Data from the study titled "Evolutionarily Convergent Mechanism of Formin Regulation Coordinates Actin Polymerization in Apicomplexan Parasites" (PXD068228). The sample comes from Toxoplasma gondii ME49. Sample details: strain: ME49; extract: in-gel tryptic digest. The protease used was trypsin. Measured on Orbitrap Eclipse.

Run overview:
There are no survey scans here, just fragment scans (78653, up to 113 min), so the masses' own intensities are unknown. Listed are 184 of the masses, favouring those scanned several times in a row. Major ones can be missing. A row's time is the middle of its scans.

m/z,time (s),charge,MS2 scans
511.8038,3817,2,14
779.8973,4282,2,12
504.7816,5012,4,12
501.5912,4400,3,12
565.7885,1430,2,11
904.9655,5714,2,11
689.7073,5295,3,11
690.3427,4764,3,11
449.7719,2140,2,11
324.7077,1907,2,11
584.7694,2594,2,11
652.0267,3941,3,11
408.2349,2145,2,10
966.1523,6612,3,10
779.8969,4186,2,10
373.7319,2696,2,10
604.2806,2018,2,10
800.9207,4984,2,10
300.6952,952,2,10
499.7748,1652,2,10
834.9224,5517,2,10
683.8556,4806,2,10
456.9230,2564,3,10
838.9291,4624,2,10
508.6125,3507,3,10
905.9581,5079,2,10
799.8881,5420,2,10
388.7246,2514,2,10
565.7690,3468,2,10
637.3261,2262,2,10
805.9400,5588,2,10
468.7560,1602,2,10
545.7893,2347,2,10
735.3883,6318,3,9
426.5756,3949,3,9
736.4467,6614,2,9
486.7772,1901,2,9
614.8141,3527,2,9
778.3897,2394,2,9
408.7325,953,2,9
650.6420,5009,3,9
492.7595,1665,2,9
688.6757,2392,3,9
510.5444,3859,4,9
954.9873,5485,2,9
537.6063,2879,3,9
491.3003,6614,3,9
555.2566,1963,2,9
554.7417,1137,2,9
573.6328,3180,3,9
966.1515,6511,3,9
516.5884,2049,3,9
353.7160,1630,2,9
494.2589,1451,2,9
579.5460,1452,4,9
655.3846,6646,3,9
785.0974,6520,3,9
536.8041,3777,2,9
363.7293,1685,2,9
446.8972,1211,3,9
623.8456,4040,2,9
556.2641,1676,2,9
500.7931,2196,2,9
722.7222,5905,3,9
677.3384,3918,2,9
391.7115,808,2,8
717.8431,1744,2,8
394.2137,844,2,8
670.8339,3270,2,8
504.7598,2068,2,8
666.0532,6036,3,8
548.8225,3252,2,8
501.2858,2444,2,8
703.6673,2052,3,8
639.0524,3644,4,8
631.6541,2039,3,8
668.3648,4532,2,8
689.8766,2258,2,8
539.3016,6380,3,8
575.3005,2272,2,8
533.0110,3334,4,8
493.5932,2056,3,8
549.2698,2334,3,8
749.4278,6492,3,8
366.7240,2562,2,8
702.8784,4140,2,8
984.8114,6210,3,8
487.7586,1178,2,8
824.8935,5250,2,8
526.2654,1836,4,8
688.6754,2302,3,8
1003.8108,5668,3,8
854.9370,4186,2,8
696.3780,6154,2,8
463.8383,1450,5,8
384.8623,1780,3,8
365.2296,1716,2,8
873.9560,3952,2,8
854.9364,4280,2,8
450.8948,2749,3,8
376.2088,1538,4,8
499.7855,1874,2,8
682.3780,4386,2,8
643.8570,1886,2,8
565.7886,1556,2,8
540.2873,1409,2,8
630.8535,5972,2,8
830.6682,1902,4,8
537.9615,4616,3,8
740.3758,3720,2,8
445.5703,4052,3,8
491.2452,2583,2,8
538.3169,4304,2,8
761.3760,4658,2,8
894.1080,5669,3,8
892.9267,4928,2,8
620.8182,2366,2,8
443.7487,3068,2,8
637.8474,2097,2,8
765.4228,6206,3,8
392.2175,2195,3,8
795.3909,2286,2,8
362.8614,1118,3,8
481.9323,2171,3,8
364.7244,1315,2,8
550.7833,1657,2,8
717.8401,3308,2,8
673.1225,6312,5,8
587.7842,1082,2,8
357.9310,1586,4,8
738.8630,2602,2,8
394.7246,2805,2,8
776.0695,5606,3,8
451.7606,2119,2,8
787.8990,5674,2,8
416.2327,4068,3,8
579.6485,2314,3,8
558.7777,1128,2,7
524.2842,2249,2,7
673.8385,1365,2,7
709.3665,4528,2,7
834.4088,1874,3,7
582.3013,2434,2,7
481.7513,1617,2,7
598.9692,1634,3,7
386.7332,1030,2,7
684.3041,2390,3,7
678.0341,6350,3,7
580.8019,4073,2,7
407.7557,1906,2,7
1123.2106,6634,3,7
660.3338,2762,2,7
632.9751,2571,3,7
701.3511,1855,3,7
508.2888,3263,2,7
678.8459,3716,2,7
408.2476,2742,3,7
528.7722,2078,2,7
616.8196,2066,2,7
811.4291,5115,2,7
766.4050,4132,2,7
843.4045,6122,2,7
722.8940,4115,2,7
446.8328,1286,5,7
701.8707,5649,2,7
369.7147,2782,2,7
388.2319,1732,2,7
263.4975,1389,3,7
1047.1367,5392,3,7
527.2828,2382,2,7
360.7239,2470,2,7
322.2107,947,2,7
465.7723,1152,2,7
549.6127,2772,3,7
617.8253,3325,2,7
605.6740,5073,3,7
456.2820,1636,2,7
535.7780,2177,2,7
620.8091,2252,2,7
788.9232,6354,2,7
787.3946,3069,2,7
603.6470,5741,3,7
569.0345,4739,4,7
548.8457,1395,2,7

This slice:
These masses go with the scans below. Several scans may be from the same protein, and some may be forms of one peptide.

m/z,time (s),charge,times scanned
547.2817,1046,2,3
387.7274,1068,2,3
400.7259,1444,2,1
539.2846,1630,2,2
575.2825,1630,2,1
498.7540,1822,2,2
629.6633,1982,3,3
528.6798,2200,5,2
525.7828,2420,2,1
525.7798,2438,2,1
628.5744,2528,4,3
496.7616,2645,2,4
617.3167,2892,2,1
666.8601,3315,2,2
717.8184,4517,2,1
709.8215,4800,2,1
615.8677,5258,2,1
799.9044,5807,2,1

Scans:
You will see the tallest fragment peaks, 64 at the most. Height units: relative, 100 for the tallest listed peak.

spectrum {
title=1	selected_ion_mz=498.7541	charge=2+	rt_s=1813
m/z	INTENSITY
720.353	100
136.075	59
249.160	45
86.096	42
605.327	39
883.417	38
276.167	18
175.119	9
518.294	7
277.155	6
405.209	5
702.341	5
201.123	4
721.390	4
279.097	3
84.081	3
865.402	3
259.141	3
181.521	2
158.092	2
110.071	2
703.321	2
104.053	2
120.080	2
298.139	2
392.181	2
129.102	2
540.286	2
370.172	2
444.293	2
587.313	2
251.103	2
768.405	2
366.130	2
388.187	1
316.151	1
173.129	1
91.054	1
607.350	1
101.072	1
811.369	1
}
Assignment: LYDSIETR [high]
Protein: Replication factor C subunit 1 (TGME49_235170, S8GEA3)
Ions assigned: 175.12 = y1+ | 276.17 = y2+ | 405.21 = y3+ | 518.29 = y4+ | 605.33 = y5+ | 720.35 = y6+ | 883.42 = y7+ | 277.16 = b2+ | 392.18 = b3+ | 158.09 = y1-NH3+ | 388.19 = y3-NH3+ | 587.31 = y5-H2O+ | 702.34 = y6-H2O+ | 865.40 = y7-H2O+ | 259.14 = b2-H2O+ | 249.16 = a2+ | 173.13 = int SI-CO | 201.12 = int SI | 251.10 = int YD-CO | 279.10 = int YD | 298.14 = int DSI-H2O | 316.15 = int DSI | 366.13 = int YDS | 86.10 = immonium L/I | 136.08 = immonium Y

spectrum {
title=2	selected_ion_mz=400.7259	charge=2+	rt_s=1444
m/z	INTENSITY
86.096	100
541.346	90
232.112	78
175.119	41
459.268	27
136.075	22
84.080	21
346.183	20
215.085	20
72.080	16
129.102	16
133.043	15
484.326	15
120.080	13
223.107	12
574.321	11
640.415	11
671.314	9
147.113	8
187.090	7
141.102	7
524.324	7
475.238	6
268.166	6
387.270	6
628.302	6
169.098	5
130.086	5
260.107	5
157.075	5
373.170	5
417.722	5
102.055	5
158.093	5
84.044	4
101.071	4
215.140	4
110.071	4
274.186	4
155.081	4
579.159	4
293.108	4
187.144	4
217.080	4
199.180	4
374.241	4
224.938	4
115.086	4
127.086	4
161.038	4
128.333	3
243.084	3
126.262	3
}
Assignment: C(+57.02)VGPLVR [high]
Protein: Replication factor C subunit 1 (TGME49_235170, S8GEA3)
Ions assigned: 175.12 = y1+ | 274.19 = y2+ | 387.27 = y3+ | 484.33 = y4+ | 541.35 = y5+ | 640.42 = y6+ | 260.11 = b2+ | 158.09 = y1-NH3+ | 524.32 = y5-NH3+ | 133.04 = a1+ | 232.11 = a2+ | 127.09 = int GP-CO | 155.08 = int GP | 268.17 = int GPL | 72.08 = immonium V | 86.10 = immonium L/I

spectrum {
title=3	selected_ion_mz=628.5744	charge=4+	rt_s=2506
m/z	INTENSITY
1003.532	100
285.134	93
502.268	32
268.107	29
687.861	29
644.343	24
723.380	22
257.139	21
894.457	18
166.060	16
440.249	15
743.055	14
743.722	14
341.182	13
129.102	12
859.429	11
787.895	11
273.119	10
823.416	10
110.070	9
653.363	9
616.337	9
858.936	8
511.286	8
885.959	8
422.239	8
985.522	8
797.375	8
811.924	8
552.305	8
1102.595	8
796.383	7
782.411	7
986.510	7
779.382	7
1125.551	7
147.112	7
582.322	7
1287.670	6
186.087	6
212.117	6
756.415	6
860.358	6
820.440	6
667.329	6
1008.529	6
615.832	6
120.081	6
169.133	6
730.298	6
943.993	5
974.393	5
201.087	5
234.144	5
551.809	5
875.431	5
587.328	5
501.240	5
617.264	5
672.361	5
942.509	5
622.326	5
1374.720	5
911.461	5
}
Assignment: FHPDKVAAAEASGGAVPQRPSGFSK [high]
Protein: DnaJ domain-containing protein (TGME49_267430, S8EVU5)
Ions assigned: 147.11 = y1+ | 234.14 = y2+ | 622.33 = y6+ | 1003.53 = y9+ | 502.27 = y9++ | 1102.60 = y10+ | 551.81 = y10++ | 587.33 = y11++ | 615.83 = y12++ | 1287.67 = y13+ | 644.34 = y13++ | 1374.72 = y14+ | 687.86 = y14++ | 723.38 = y15++ | 787.90 = y16++ | 823.42 = y17++ | 858.94 = y18++ | 894.46 = y19++ | 943.99 = y20++ | 672.36 = y21+++ | 743.06 = y23+++ | 285.13 = b2+ | 129.10 = y1-H2O+ | 985.52 = y9-H2O+ | 986.51 = y9-NH3+ | 779.38 = y16-NH3++ | 257.14 = a2+ | 186.09 = int GGA | 201.09 = int AE | 273.12 = int ASGG | 341.18 = int PDK | 440.25 = int PDKV | 511.29 = int PDKVA | 582.32 = int PDKVAA | 110.07 = immonium H | 120.08 = immonium F | 616.34 = y12++ M+1

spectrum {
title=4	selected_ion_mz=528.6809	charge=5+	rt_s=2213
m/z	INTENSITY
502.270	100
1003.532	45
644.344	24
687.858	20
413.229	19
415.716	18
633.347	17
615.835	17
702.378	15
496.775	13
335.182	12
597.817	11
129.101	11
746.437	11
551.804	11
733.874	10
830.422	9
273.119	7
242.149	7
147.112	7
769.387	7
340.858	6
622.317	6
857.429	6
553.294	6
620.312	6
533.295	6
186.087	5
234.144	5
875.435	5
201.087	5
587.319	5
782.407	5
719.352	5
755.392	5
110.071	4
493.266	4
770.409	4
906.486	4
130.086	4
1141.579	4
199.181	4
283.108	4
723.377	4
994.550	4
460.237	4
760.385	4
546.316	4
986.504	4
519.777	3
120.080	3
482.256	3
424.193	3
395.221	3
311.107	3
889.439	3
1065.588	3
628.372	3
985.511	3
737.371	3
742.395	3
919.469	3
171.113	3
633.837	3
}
Relative to scan 3, the neutral mass is about 128.10 Da heavier. The peaks in common include scan 3's y9+, y9++, y10++, y11++, y12++, y13++, y14++ and y15++. Shifted by that mass: scan 3's b2+ to 413.23 (b3+ here).
Assignment: KFHPDKVAAAEASGGAVPQRPSGFSK [high]
Protein: DnaJ domain-containing protein (TGME49_267430, S8EVU5)
Ions assigned: 147.11 = y1+ | 234.14 = y2+ | 622.32 = y6+ | 906.49 = y8+ | 1003.53 = y9+ | 502.27 = y9++ | 335.18 = y9+++ | 551.80 = y10++ | 587.32 = y11++ | 615.84 = y12++ | 644.34 = y13++ | 687.86 = y14++ | 723.38 = y15++ | 413.23 = b3+ | 994.55 = b9+ | 1065.59 = b10+ | 533.30 = b10++ | 597.82 = b11++ | 733.87 = b15++ | 769.39 = b16++ | 129.10 = y1-H2O+ | 130.09 = y1-NH3+ | 985.51 = y9-H2O+ | 986.50 = y9-NH3+ | 395.22 = b3-H2O+ | 760.39 = b16-H2O++ | 171.11 = int VA | 186.09 = int GGA | 201.09 = int AE | 242.15 = int VAA | 273.12 = int ASGG | 110.07 = immonium H | 120.08 = immonium F

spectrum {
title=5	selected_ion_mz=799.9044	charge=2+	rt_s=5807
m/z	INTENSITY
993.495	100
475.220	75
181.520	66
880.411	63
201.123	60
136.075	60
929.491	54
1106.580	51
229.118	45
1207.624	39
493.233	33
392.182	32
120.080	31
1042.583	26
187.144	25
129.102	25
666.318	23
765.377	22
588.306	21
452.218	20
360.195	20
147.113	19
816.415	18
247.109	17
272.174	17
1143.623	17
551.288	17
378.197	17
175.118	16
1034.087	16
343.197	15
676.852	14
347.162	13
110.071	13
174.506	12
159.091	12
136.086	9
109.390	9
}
Assignment: DLYTILDVDVM(+15.99)ASK [high]
Protein: DnaJ domain-containing protein (TGME49_267430, S8EVU5)
Ions assigned: 147.11 = y1+ | 452.22 = y4+ | 551.29 = y5+ | 666.32 = y6+ | 765.38 = y7+ | 880.41 = y8+ | 993.50 = y9+ | 1106.58 = y10+ | 1207.62 = y11+ | 229.12 = b2+ | 392.18 = b3+ | 493.23 = b4+ | 129.10 = y1-H2O+ | 929.49 = y9-CH4SO+ | 1042.58 = y10-CH4SO+ | 1143.62 = y11-CH4SO+ | 475.22 = b4-H2O+ | 588.31 = b5-H2O+ | 816.42 = b7-H2O+ | 201.12 = a2+ | 247.11 = int VM(+15.99) | 136.08 = immonium Y

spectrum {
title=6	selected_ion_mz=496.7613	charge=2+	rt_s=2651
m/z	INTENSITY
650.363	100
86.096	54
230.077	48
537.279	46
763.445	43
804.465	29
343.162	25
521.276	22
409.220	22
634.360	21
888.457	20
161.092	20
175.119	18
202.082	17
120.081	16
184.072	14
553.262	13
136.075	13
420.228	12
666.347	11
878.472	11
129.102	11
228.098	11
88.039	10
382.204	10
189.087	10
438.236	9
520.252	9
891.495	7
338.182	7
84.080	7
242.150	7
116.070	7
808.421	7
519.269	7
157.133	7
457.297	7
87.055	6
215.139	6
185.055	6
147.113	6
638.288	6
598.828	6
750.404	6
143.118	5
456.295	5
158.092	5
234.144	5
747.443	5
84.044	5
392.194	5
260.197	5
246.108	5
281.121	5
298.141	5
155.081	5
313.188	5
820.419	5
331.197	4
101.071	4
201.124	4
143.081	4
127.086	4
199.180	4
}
Assignment: NDILQAYR [high]
Protein: DnaJ domain-containing protein (TGME49_267430, S8EVU5)
Ions assigned: 175.12 = y1+ | 338.18 = y2+ | 409.22 = y3+ | 537.28 = y4+ | 650.36 = y5+ | 763.45 = y6+ | 878.47 = y7+ | 230.08 = b2+ | 343.16 = b3+ | 158.09 = y1-NH3+ | 392.19 = y3-NH3+ | 519.27 = y4-H2O+ | 520.25 = y4-NH3+ | 438.24 = b4-H2O+ | 87.06 = a1+ | 202.08 = a2+ | 242.15 = int LQ | 313.19 = int LQA | 84.04 = immonium Q-NH3 | 86.10 = immonium L/I | 88.04 = immonium D | 101.07 = immonium Q | 136.08 = immonium Y

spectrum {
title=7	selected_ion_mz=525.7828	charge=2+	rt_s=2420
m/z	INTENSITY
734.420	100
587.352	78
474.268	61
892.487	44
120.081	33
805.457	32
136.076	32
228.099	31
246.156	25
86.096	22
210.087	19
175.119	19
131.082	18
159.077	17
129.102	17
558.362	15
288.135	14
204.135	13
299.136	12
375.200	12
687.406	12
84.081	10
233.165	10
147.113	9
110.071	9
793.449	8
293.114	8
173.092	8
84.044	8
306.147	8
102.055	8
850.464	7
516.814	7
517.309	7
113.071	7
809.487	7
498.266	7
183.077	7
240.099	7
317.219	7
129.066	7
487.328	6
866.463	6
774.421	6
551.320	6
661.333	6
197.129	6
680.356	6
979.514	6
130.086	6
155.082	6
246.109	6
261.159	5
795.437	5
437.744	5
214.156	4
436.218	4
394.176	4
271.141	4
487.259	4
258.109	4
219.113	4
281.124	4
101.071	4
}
Assignment: ASSAFIVEAR [high]
Protein: Replication factor C subunit 1 (TGME49_235170, S8GEA3)
Ions assigned: 175.12 = y1+ | 246.16 = y2+ | 375.20 = y3+ | 474.27 = y4+ | 587.35 = y5+ | 734.42 = y6+ | 805.46 = y7+ | 892.49 = y8+ | 979.51 = y9+ | 159.08 = b2+ | 246.11 = b3+ | 437.74 = y8-H2O++ | 228.10 = b3-H2O+ | 299.14 = b4-H2O+ | 131.08 = a2+ | 219.11 = int AF | 233.17 = int FI-CO | 261.16 = int FI | 288.14 = int SAF-H2O | 306.15 = int SAF | 84.04 = immonium E-H2O | 86.10 = immonium L/I | 102.06 = immonium E | 120.08 = immonium F

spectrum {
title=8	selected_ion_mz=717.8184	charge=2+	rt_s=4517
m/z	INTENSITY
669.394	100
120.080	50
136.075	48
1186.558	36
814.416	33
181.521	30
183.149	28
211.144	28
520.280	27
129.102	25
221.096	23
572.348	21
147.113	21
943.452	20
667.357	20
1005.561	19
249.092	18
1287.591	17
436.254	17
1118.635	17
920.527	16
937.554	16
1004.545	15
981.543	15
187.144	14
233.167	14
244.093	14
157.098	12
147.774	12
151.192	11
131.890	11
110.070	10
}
Assignment: M(+15.99)TNEEFFMEIK [high]
Protein: DnaJ domain-containing protein (TGME49_267430, S8EVU5)
Ions assigned: 147.11 = y1+ | 520.28 = y4+ | 667.36 = y5+ | 814.42 = y6+ | 943.45 = y7+ | 1186.56 = y9+ | 1287.59 = y10+ | 249.09 = b2+ | 129.10 = y1-H2O+ | 221.10 = a2+ | 120.08 = immonium F

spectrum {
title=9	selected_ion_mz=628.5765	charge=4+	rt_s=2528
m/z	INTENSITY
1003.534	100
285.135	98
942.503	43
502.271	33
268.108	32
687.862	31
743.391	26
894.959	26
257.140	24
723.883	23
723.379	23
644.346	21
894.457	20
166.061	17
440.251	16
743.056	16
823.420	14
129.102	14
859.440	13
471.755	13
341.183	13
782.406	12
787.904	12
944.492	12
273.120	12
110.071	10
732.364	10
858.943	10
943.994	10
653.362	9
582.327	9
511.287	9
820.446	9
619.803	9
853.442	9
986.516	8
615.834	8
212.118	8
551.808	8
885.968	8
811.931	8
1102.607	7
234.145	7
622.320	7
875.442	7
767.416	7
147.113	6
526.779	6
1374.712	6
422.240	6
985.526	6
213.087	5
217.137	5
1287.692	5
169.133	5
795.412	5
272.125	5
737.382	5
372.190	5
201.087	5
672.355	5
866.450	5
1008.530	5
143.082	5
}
The same precursor as scan 3 and at about the same time. Shared peaks include scan 3's y15++, y16++, y17++, y18++, y19++, y20++, y21+++ and y23+++.
Assignment: FHPDKVAAAEASGGAVPQRPSGFSK [high]
Protein: DnaJ domain-containing protein (TGME49_267430, S8EVU5)
Ions assigned: 147.11 = y1+ | 234.15 = y2+ | 622.32 = y6+ | 1003.53 = y9+ | 502.27 = y9++ | 1102.61 = y10+ | 551.81 = y10++ | 615.83 = y12++ | 1287.69 = y13+ | 644.35 = y13++ | 1374.71 = y14+ | 687.86 = y14++ | 723.38 = y15++ | 787.90 = y16++ | 823.42 = y17++ | 858.94 = y18++ | 894.46 = y19++ | 943.99 = y20++ | 672.36 = y21+++ | 743.06 = y23+++ | 285.14 = b2+ | 795.41 = b7+ | 866.45 = b8+ | 129.10 = y1-H2O+ | 985.53 = y9-H2O+ | 986.52 = y9-NH3+ | 257.14 = a2+ | 767.42 = a7+ | 143.08 = int AA | 201.09 = int AE | 213.09 = int PD | 272.13 = int AAE | 273.12 = int ASGG | 341.18 = int PDK | 440.25 = int PDKV | 511.29 = int PDKVA | 582.33 = int PDKVAA | 110.07 = immonium H | 723.88 = y15++ M+1 | 743.39 = y23+++ M+1 | 859.44 = y18++ M+1 | 894.96 = y19++ M+1 | 944.49 = y20++ M+1

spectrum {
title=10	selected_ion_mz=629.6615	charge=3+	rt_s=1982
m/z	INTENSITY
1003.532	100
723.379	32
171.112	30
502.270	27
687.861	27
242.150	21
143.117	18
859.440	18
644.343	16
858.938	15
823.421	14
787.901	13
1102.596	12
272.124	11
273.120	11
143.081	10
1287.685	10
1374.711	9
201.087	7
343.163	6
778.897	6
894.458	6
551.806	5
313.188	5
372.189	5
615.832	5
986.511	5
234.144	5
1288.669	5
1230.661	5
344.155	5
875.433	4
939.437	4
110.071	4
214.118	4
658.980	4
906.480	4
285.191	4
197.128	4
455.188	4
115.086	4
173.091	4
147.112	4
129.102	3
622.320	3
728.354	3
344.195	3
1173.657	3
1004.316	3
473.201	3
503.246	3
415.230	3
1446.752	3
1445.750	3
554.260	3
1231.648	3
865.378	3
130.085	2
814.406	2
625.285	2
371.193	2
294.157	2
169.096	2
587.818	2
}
Relative to scan 3, the neutral mass is about 624.31 Da lighter. The peaks in common include scan 3's y13++, y14+, y14++, y15++, y16++, y17++, y18++ and y19++.
Assignment: VAAAEASGGAVPQRPSGFSK [high]
Protein: DnaJ domain-containing protein (TGME49_267430, S8EVU5)
Ions assigned: 147.11 = y1+ | 234.14 = y2+ | 622.32 = y6+ | 906.48 = y8+ | 1003.53 = y9+ | 502.27 = y9++ | 1102.60 = y10+ | 551.81 = y10++ | 1230.66 = y12+ | 615.83 = y12++ | 1287.69 = y13+ | 644.34 = y13++ | 1374.71 = y14+ | 687.86 = y14++ | 1445.75 = y15+ | 723.38 = y15++ | 787.90 = y16++ | 823.42 = y17++ | 858.94 = y18++ | 894.46 = y19++ | 171.11 = b2+ | 242.15 = b3+ | 313.19 = b4+ | 129.10 = y1-H2O+ | 130.09 = y1-NH3+ | 986.51 = y9-NH3+ | 778.90 = y16-H2O++ | 814.41 = y17-H2O++ | 143.12 = a2+ | 285.19 = a4+ | 115.09 = int AA-CO | 143.08 = int AA | 173.09 = int AE-CO | 197.13 = int VP | 201.09 = int AE | 214.12 = int AAA | 272.12 = int AAE | 273.12 = int ASGG | 343.16 = int AAAE | 859.44 = y18++ M+1 | 1446.75 = y15+ M+1

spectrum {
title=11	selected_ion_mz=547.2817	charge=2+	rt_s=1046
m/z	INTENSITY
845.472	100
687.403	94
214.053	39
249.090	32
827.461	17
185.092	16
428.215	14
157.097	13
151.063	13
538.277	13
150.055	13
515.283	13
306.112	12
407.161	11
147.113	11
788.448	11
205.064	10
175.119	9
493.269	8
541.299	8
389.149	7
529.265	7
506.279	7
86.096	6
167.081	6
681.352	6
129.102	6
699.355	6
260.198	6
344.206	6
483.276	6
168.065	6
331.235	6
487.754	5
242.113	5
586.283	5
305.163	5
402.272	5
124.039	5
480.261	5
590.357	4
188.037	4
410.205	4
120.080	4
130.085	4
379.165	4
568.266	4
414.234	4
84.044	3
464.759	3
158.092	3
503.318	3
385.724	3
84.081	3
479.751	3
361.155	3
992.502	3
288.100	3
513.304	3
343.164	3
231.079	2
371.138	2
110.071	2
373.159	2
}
Assignment: TM(+15.99)GTPSTAAIK [high]
Protein: DnaJ domain-containing protein (TGME49_267430, S8EVU5)
Ions assigned: 147.11 = y1+ | 260.20 = y2+ | 331.24 = y3+ | 402.27 = y4+ | 503.32 = y5+ | 590.36 = y6+ | 687.40 = y7+ | 344.21 = y7++ | 788.45 = y8+ | 845.47 = y9+ | 992.50 = y10+ | 249.09 = b2+ | 306.11 = b3+ | 407.16 = b4+ | 129.10 = y1-H2O+ | 130.09 = y1-NH3+ | 385.72 = y8-H2O++ | 827.46 = y9-H2O+ | 414.23 = y9-H2O++ | 487.75 = y10-H2O++ | 185.09 = b2-CH4SO+ | 231.08 = b2-H2O+ | 242.11 = b3-CH4SO+ | 288.10 = b3-H2O+ | 343.16 = b4-CH4SO+ | 389.15 = b4-H2O+ | 379.17 = a4+ | 515.28 = parent-CH4SO++ | 538.28 = parent-H2O++ | 205.06 = int M(+15.99)G | 428.22 = int PSTAA | 541.30 = int PSTAAI | 84.08 = immonium K-NH3 | 86.10 = immonium L/I

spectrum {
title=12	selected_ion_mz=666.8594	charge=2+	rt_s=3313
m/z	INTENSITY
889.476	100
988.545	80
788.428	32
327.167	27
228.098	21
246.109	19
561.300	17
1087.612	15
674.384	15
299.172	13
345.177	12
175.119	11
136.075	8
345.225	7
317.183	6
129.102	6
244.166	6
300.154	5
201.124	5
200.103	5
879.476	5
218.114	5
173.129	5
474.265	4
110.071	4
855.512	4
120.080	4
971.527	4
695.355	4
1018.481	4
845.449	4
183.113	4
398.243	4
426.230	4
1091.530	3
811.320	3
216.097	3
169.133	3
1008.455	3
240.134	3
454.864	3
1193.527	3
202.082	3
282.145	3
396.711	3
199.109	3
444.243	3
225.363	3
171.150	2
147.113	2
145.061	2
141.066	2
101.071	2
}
Assignment: SGTVVTNLSEAVR [high]
Protein: L1P family of ribosomal protein (TGME49_252270, S8F7Q1)
Ions assigned: 175.12 = y1+ | 345.23 = y3+ | 474.27 = y4+ | 561.30 = y5+ | 674.38 = y6+ | 788.43 = y7+ | 889.48 = y8+ | 988.55 = y9+ | 1087.61 = y10+ | 145.06 = b2+ | 246.11 = b3+ | 345.18 = b4+ | 444.24 = b5+ | 228.10 = b3-H2O+ | 327.17 = b4-H2O+ | 426.23 = b5-H2O+ | 218.11 = a3+ | 317.18 = a4+ | 173.13 = int TV-CO | 183.11 = int TV-H2O | 201.12 = int TV | 216.10 = int TN | 282.15 = int EAV-H2O | 300.15 = int EAV

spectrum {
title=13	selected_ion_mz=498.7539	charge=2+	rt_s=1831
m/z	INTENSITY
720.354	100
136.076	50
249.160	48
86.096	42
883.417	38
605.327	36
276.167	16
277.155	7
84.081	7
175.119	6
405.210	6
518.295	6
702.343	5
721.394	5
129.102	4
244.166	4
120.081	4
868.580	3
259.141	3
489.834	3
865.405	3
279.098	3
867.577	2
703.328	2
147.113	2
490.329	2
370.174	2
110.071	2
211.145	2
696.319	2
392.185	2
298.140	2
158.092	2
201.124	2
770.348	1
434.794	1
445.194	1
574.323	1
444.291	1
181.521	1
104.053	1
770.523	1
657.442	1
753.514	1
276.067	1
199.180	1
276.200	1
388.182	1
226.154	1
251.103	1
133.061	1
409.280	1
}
The same precursor as scan 1 and at about the same time. Recurring here: that scan's b3+, y1+, y2+, y3+, y4+, y5+, y6+ and y7+.
Assignment: LYDSIETR [high]
Protein: Replication factor C subunit 1 (TGME49_235170, S8GEA3)
Ions assigned: 175.12 = y1+ | 276.17 = y2+ | 405.21 = y3+ | 518.30 = y4+ | 605.33 = y5+ | 720.35 = y6+ | 883.42 = y7+ | 277.16 = b2+ | 392.19 = b3+ | 158.09 = y1-NH3+ | 388.18 = y3-NH3+ | 702.34 = y6-H2O+ | 865.41 = y7-H2O+ | 703.33 = b6-H2O+ | 249.16 = a2+ | 201.12 = int SI | 251.10 = int YD-CO | 279.10 = int YD | 445.19 = int DSIE | 86.10 = immonium L/I | 136.08 = immonium Y

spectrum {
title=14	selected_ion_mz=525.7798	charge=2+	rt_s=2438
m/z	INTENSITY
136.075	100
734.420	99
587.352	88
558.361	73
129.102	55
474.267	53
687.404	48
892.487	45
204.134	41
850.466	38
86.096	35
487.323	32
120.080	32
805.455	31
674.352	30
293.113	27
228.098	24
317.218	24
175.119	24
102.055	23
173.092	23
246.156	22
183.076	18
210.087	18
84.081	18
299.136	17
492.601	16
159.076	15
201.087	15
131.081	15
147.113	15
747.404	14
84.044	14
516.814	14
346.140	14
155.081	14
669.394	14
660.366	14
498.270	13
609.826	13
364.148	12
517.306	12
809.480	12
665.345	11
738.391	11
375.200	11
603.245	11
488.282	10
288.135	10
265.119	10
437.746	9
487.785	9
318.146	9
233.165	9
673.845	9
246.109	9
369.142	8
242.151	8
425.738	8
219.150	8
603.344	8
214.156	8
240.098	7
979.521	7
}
Same precursor as scan 7 and at about the same time. Shared peaks include that scan's y2+, y3+, y4+, y5+, y6+, y7+, y8+ and y9+.
Assignment: ASSAFIVEAR [fairly high]
Protein: Replication factor C subunit 1 (TGME49_235170, S8GEA3)
Ions assigned: 175.12 = y1+ | 246.16 = y2+ | 375.20 = y3+ | 474.27 = y4+ | 587.35 = y5+ | 734.42 = y6+ | 805.46 = y7+ | 892.49 = y8+ | 979.52 = y9+ | 159.08 = b2+ | 246.11 = b3+ | 437.75 = y8-H2O++ | 228.10 = b3-H2O+ | 299.14 = b4-H2O+ | 131.08 = a2+ | 84.04 = immonium E-H2O | 86.10 = immonium L/I | 102.06 = immonium E | 120.08 = immonium F

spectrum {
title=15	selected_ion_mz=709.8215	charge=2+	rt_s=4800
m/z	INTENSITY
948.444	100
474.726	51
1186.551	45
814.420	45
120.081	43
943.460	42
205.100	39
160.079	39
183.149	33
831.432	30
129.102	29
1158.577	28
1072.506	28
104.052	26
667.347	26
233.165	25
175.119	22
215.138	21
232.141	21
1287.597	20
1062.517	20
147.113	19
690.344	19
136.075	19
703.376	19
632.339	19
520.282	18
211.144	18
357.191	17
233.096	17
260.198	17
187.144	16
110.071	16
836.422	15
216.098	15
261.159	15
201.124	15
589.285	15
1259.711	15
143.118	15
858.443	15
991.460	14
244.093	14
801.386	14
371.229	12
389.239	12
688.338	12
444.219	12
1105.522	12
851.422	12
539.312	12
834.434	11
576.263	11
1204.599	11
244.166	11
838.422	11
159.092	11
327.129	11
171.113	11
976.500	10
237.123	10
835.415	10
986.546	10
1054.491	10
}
Relative to scan 8, this peptide measures about 15.99 Da lighter. Shared peaks include scan 8's y1+, y4+, y5+, y6+, y7+, y9+ and y10+. Shifted by that mass: that scan's b2+ to 233.10.
Assignment: MTNEEFFMEIK [high]
Protein: DnaJ domain-containing protein (TGME49_267430, S8EVU5)
Ions assigned: 147.11 = y1+ | 260.20 = y2+ | 389.24 = y3+ | 520.28 = y4+ | 667.35 = y5+ | 814.42 = y6+ | 943.46 = y7+ | 1072.51 = y8+ | 1186.55 = y9+ | 1287.60 = y10+ | 233.10 = b2+ | 129.10 = y1-H2O+ | 371.23 = y3-H2O+ | 1054.49 = y8-H2O+ | 205.10 = a2+ | 104.05 = immonium M | 120.08 = immonium F

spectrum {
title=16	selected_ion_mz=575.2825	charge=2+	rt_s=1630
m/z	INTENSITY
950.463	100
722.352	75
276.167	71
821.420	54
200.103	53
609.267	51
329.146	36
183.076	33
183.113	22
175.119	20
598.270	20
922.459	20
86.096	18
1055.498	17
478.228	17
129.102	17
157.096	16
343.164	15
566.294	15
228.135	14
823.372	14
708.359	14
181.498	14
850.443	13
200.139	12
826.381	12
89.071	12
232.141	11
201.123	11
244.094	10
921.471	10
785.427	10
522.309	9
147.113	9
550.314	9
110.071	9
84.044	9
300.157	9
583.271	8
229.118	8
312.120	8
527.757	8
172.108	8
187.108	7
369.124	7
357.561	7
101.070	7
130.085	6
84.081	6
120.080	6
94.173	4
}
Assignment: AQEVLMSDTR [high]
Protein: DnaJ domain-containing protein (TGME49_267430, S8EVU5)
Ions assigned: 175.12 = y1+ | 276.17 = y2+ | 478.23 = y4+ | 609.27 = y5+ | 722.35 = y6+ | 821.42 = y7+ | 950.46 = y8+ | 200.10 = b2+ | 329.15 = b3+ | 183.08 = b2-NH3+ | 312.12 = b3-NH3+ | 172.11 = a2+ | 201.12 = int EV-CO | 229.12 = int EV | 84.04 = immonium E-H2O | 86.10 = immonium L/I | 101.07 = immonium Q

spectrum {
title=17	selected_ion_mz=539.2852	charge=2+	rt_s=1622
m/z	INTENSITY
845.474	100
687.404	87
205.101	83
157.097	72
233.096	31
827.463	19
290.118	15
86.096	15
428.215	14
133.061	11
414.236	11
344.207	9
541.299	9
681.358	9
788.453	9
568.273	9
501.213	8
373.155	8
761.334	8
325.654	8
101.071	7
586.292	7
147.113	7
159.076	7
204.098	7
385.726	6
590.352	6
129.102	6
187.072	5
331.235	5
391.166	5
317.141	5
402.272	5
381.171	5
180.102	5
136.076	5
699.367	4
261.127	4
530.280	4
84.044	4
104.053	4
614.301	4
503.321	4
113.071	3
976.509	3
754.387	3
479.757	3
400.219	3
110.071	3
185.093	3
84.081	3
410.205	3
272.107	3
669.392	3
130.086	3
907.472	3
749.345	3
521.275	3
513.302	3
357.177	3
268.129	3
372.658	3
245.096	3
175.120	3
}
Against scan 11, this peptide measures about 15.99 Da lighter. Shared peaks include that scan's y3+, y4+, y5+, y6+, y7+, y7++, y8+ and y9+. Moved by the same mass: scan 11's b2+ to 233.10, b3+ to 290.12, b4+ to 391.17, y10+ to 976.51.
Assignment: TMGTPSTAAIK [high]
Protein: DnaJ domain-containing protein (TGME49_267430, S8EVU5)
Ions assigned: 147.11 = y1+ | 331.24 = y3+ | 402.27 = y4+ | 503.32 = y5+ | 590.35 = y6+ | 687.40 = y7+ | 344.21 = y7++ | 788.45 = y8+ | 845.47 = y9+ | 976.51 = y10+ | 233.10 = b2+ | 290.12 = b3+ | 391.17 = b4+ | 129.10 = y1-H2O+ | 130.09 = y1-NH3+ | 669.39 = y7-H2O+ | 385.73 = y8-H2O++ | 827.46 = y9-H2O+ | 414.24 = y9-H2O++ | 479.76 = y10-H2O++ | 272.11 = b3-H2O+ | 373.16 = b4-H2O+ | 205.10 = a2+ | 530.28 = parent-H2O++ | 157.10 = int PS-CO | 159.08 = int GT | 185.09 = int PS | 357.18 = int PSTA | 428.22 = int PSTAA | 541.30 = int PSTAAI | 84.08 = immonium K-NH3 | 86.10 = immonium L/I | 104.05 = immonium M

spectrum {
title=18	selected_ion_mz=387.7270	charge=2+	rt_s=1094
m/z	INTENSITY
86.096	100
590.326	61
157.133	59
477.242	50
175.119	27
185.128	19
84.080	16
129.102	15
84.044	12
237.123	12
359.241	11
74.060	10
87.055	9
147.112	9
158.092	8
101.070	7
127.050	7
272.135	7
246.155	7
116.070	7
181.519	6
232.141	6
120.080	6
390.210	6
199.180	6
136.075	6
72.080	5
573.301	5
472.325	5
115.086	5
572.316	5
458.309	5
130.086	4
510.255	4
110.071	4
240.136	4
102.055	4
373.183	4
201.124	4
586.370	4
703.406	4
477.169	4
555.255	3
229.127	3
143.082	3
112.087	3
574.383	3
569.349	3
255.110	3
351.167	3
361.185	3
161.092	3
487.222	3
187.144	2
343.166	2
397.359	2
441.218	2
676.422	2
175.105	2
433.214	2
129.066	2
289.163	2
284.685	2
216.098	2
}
Assignment: ALLSTNR [high]
Protein: DnaJ domain-containing protein (TGME49_267430, S8EVU5)
Ions assigned: 175.12 = y1+ | 289.16 = y2+ | 390.21 = y3+ | 477.24 = y4+ | 590.33 = y5+ | 703.41 = y6+ | 185.13 = b2+ | 158.09 = y1-NH3+ | 272.14 = y2-NH3+ | 373.18 = y3-NH3+ | 572.32 = y5-H2O+ | 573.30 = y5-NH3+ | 157.13 = a2+ | 201.12 = int LS | 216.10 = int TN | 74.06 = immonium T | 86.10 = immonium L/I | 87.06 = immonium N | 112.09 = immonium R-NH3

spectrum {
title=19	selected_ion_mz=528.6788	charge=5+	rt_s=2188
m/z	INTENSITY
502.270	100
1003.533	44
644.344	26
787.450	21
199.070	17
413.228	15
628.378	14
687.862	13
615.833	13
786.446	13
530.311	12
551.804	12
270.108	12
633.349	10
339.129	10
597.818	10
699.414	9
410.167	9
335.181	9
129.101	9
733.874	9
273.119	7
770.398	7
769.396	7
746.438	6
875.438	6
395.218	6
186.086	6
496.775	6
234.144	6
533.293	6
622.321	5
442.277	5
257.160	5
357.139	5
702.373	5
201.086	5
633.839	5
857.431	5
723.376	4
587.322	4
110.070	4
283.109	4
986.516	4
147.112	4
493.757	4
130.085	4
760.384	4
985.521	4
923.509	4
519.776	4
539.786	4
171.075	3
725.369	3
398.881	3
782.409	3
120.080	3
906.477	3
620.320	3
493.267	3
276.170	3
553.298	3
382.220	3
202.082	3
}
The same precursor as scan 4 and at about the same time. Shared peaks include that scan's y9++, y9+++, y10++, y11++, y12++, y13++, y14++ and y15++.
Assignment: KFHPDKVAAAEASGGAVPQRPSGFSK [high]
Protein: DnaJ domain-containing protein (TGME49_267430, S8EVU5)
Ions assigned: 147.11 = y1+ | 234.14 = y2+ | 622.32 = y6+ | 906.48 = y8+ | 1003.53 = y9+ | 502.27 = y9++ | 335.18 = y9+++ | 551.80 = y10++ | 587.32 = y11++ | 615.83 = y12++ | 644.34 = y13++ | 687.86 = y14++ | 723.38 = y15++ | 276.17 = b2+ | 413.23 = b3+ | 923.51 = b8+ | 533.29 = b10++ | 597.82 = b11++ | 398.88 = b11+++ | 733.87 = b15++ | 769.40 = b16++ | 129.10 = y1-H2O+ | 130.09 = y1-NH3+ | 985.52 = y9-H2O+ | 986.52 = y9-NH3+ | 493.27 = y9-H2O++ | 493.76 = y9-NH3++ | 395.22 = b3-H2O+ | 725.37 = b15-NH3++ | 760.38 = b16-H2O++ | 186.09 = int GGA | 201.09 = int AE | 202.08 = int SGG | 273.12 = int ASGG | 382.22 = int PQR | 110.07 = immonium H | 120.08 = immonium F

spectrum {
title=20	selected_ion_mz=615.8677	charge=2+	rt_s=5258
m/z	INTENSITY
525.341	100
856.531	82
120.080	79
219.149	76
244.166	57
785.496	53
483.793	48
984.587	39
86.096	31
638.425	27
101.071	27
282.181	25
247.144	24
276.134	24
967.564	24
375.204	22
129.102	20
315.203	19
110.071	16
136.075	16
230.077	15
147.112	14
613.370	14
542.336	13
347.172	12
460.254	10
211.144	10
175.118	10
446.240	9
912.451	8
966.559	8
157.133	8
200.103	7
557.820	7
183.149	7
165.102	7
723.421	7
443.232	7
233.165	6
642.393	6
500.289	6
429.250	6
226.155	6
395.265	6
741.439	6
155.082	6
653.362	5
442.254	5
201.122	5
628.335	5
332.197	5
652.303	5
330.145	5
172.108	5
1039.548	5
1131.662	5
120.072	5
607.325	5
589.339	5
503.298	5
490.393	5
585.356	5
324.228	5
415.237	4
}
Assignment: VFQAFLPLAPK [high]
Protein: L1P family of ribosomal protein (TGME49_252270, S8F7Q1)
Ions assigned: 147.11 = y1+ | 244.17 = y2+ | 315.20 = y3+ | 525.34 = y5+ | 638.43 = y6+ | 785.50 = y7+ | 856.53 = y8+ | 984.59 = y9+ | 1131.66 = y10+ | 247.14 = b2+ | 375.20 = b3+ | 446.24 = b4+ | 129.10 = y1-H2O+ | 226.16 = y2-H2O+ | 967.56 = y9-NH3+ | 557.82 = y10-NH3++ | 219.15 = a2+ | 172.11 = int QA-CO | 183.15 = int LP-CO | 200.10 = int QA | 211.14 = int LP | 276.13 = int FQ | 282.18 = int PLA | 324.23 = int LPL | 332.20 = int AFL | 347.17 = int FQA | 395.27 = int LPLA | 429.25 = int AFLP | 460.25 = int QAFL | 86.10 = immonium L/I | 101.07 = immonium Q | 120.08 = immonium F

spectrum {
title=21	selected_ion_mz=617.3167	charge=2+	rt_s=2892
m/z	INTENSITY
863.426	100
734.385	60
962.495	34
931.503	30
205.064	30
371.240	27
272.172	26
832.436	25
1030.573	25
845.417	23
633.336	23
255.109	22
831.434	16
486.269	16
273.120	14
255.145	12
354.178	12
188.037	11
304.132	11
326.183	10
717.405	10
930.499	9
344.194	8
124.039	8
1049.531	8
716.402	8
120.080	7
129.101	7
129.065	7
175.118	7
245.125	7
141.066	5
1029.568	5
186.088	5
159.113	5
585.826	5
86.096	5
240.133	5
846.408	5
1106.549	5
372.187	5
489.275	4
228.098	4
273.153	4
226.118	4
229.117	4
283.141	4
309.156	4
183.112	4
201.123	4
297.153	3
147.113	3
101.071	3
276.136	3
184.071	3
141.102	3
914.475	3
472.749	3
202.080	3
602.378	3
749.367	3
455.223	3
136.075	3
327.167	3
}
Assignment: GM(+15.99)VVDNLNSLR [fairly high]
Protein: Replication factor C subunit 1 (TGME49_235170, S8GEA3)
Ions assigned: 175.12 = y1+ | 489.28 = y4+ | 716.40 = y6+ | 831.43 = y7+ | 930.50 = y8+ | 1029.57 = y9+ | 205.06 = b2+ | 304.13 = b3+ | 141.07 = b2-CH4SO+ | 240.13 = b3-CH4SO+ | 276.14 = a3+ | 86.10 = immonium L/I
Probably co-isolated: AGGSVETFDVPR (2+, m/z 617.81): 129.07 = b2+ | 186.09 = b3+ | 272.17 = y2+ | 273.12 = b4+ | 371.24 = y3+ | 372.19 = b5+ | 486.27 = y4+ | 633.34 = y5+ | 734.39 = y6+ | 863.43 = y7+ | 962.50 = y8+ | 1049.53 = y9+ | 1106.55 = y10+

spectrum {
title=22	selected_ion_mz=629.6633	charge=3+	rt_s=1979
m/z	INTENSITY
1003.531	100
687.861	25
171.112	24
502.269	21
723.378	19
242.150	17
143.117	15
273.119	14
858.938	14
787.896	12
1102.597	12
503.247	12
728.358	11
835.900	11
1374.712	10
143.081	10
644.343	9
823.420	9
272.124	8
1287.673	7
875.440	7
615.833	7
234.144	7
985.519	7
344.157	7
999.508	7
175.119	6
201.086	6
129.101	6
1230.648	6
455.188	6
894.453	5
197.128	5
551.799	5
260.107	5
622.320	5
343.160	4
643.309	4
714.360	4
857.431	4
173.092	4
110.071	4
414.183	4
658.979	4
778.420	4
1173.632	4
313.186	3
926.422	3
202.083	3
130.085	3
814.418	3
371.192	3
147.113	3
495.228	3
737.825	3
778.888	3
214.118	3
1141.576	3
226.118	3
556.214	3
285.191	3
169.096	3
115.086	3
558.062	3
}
The same precursor as scan 10 and at about the same time. Shared peaks include scan 10's y13++, y14+, y14++, y15++, y16++, y17++, y18++ and y19++.
Assignment: VAAAEASGGAVPQRPSGFSK [high]
Protein: DnaJ domain-containing protein (TGME49_267430, S8EVU5)
Ions assigned: 147.11 = y1+ | 234.14 = y2+ | 622.32 = y6+ | 778.42 = y7+ | 1003.53 = y9+ | 502.27 = y9++ | 1102.60 = y10+ | 551.80 = y10++ | 1173.63 = y11+ | 1230.65 = y12+ | 615.83 = y12++ | 1287.67 = y13+ | 644.34 = y13++ | 1374.71 = y14+ | 687.86 = y14++ | 723.38 = y15++ | 787.90 = y16++ | 823.42 = y17++ | 858.94 = y18++ | 894.45 = y19++ | 171.11 = b2+ | 242.15 = b3+ | 313.19 = b4+ | 129.10 = y1-H2O+ | 130.09 = y1-NH3+ | 985.52 = y9-H2O+ | 778.89 = y16-H2O++ | 814.42 = y17-H2O++ | 143.12 = a2+ | 285.19 = a4+ | 115.09 = int AA-CO | 143.08 = int AA | 173.09 = int AE-CO | 197.13 = int VP | 201.09 = int AE | 202.08 = int SGG | 214.12 = int AAA | 226.12 = int PQ | 272.12 = int AAE | 273.12 = int ASGG | 343.16 = int AAAE

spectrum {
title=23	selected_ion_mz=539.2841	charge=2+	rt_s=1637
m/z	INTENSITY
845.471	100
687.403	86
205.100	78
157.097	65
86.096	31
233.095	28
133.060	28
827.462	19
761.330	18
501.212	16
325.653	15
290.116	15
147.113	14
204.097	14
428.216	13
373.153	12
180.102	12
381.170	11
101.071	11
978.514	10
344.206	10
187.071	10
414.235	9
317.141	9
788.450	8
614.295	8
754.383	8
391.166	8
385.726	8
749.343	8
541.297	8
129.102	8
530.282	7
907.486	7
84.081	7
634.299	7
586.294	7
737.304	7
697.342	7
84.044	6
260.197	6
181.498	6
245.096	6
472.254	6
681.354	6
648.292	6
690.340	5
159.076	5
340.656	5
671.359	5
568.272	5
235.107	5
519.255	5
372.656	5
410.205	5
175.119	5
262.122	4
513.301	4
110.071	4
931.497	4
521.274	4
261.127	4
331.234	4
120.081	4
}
The same precursor as scan 17 and at about the same time. Shared peaks include scan 17's b3+, b4+, y1+, y3+, y7+, y7++, y8+ and y9+.
Assignment: TMGTPSTAAIK [high]
Protein: DnaJ domain-containing protein (TGME49_267430, S8EVU5)
Ions assigned: 147.11 = y1+ | 260.20 = y2+ | 331.23 = y3+ | 687.40 = y7+ | 344.21 = y7++ | 788.45 = y8+ | 845.47 = y9+ | 233.10 = b2+ | 290.12 = b3+ | 391.17 = b4+ | 129.10 = y1-H2O+ | 385.73 = y8-H2O++ | 827.46 = y9-H2O+ | 414.24 = y9-H2O++ | 373.15 = b4-H2O+ | 205.10 = a2+ | 262.12 = a3+ | 530.28 = parent-H2O++ | 159.08 = int GT | 428.22 = int PSTAA | 541.30 = int PSTAAI | 84.08 = immonium K-NH3 | 86.10 = immonium L/I
Probably co-isolated: DRVTPQGLTEQESR (3+, m/z 539.27): 175.12 = y1+ | 472.25 = b4+ | 519.26 = y4+ | 648.29 = y5+ | 749.34 = y6+ | 754.38 = b7+

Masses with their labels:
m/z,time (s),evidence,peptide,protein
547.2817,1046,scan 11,TM(+15.99)GTPSTAAIK,DnaJ domain-containing protein (S8EVU5)
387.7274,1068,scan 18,ALLSTNR,DnaJ domain-containing protein (S8EVU5)
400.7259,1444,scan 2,C(+57.02)VGPLVR,Replication factor C subunit 1 (S8GEA3)
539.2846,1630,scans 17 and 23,TMGTPSTAAIK,DnaJ domain-containing protein (S8EVU5)
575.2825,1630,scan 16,AQEVLMSDTR,DnaJ domain-containing protein (S8EVU5)
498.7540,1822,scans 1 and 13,LYDSIETR,Replication factor C subunit 1 (S8GEA3)
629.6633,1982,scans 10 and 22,VAAAEASGGAVPQRPSGFSK,DnaJ domain-containing protein (S8EVU5)
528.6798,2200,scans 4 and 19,KFHPDKVAAAEASGGAVPQRPSGFSK,DnaJ domain-containing protein (S8EVU5)
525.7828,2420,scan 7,ASSAFIVEAR,Replication factor C subunit 1 (S8GEA3)
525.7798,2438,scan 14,ASSAFIVEAR,Replication factor C subunit 1 (S8GEA3)
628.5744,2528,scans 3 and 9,FHPDKVAAAEASGGAVPQRPSGFSK,DnaJ domain-containing protein (S8EVU5)
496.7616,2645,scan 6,NDILQAYR,DnaJ domain-containing protein (S8EVU5)
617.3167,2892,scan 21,GM(+15.99)VVDNLNSLR,Replication factor C subunit 1 (S8GEA3)
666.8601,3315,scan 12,SGTVVTNLSEAVR,L1P family of ribosomal protein (S8F7Q1)
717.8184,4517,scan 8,M(+15.99)TNEEFFMEIK,DnaJ domain-containing protein (S8EVU5)
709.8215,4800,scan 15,MTNEEFFMEIK,DnaJ domain-containing protein (S8EVU5)
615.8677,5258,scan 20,VFQAFLPLAPK,L1P family of ribosomal protein (S8F7Q1)
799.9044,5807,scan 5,DLYTILDVDVM(+15.99)ASK,DnaJ domain-containing protein (S8EVU5)

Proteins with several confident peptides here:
- Scans 1, 2, 7, 13, 14 and 21: 4 peptides of Replication factor C subunit 1 (TGME49_235170, S8GEA3). These scans cover residues 1088-1094, 1119-1129, 1136-1143 and 1158-1167 of its 1260 residues.
- Scans 3, 4, 5, 6, 8, 9, 10, 11, 15, 16, 17, 18, 19, 22 and 23: 9 peptides of DnaJ domain-containing protein (TGME49_267430, S8EVU5). These scans cover residues 61-82, 87-123, 125-134, 261-267 and 285-295 of its 425 residues.
- Scans 12 and 20: 2 peptides of L1P family of ribosomal protein (TGME49_252270, S8F7Q1). These scans cover residues 299-309 and 456-468 of its 607 residues.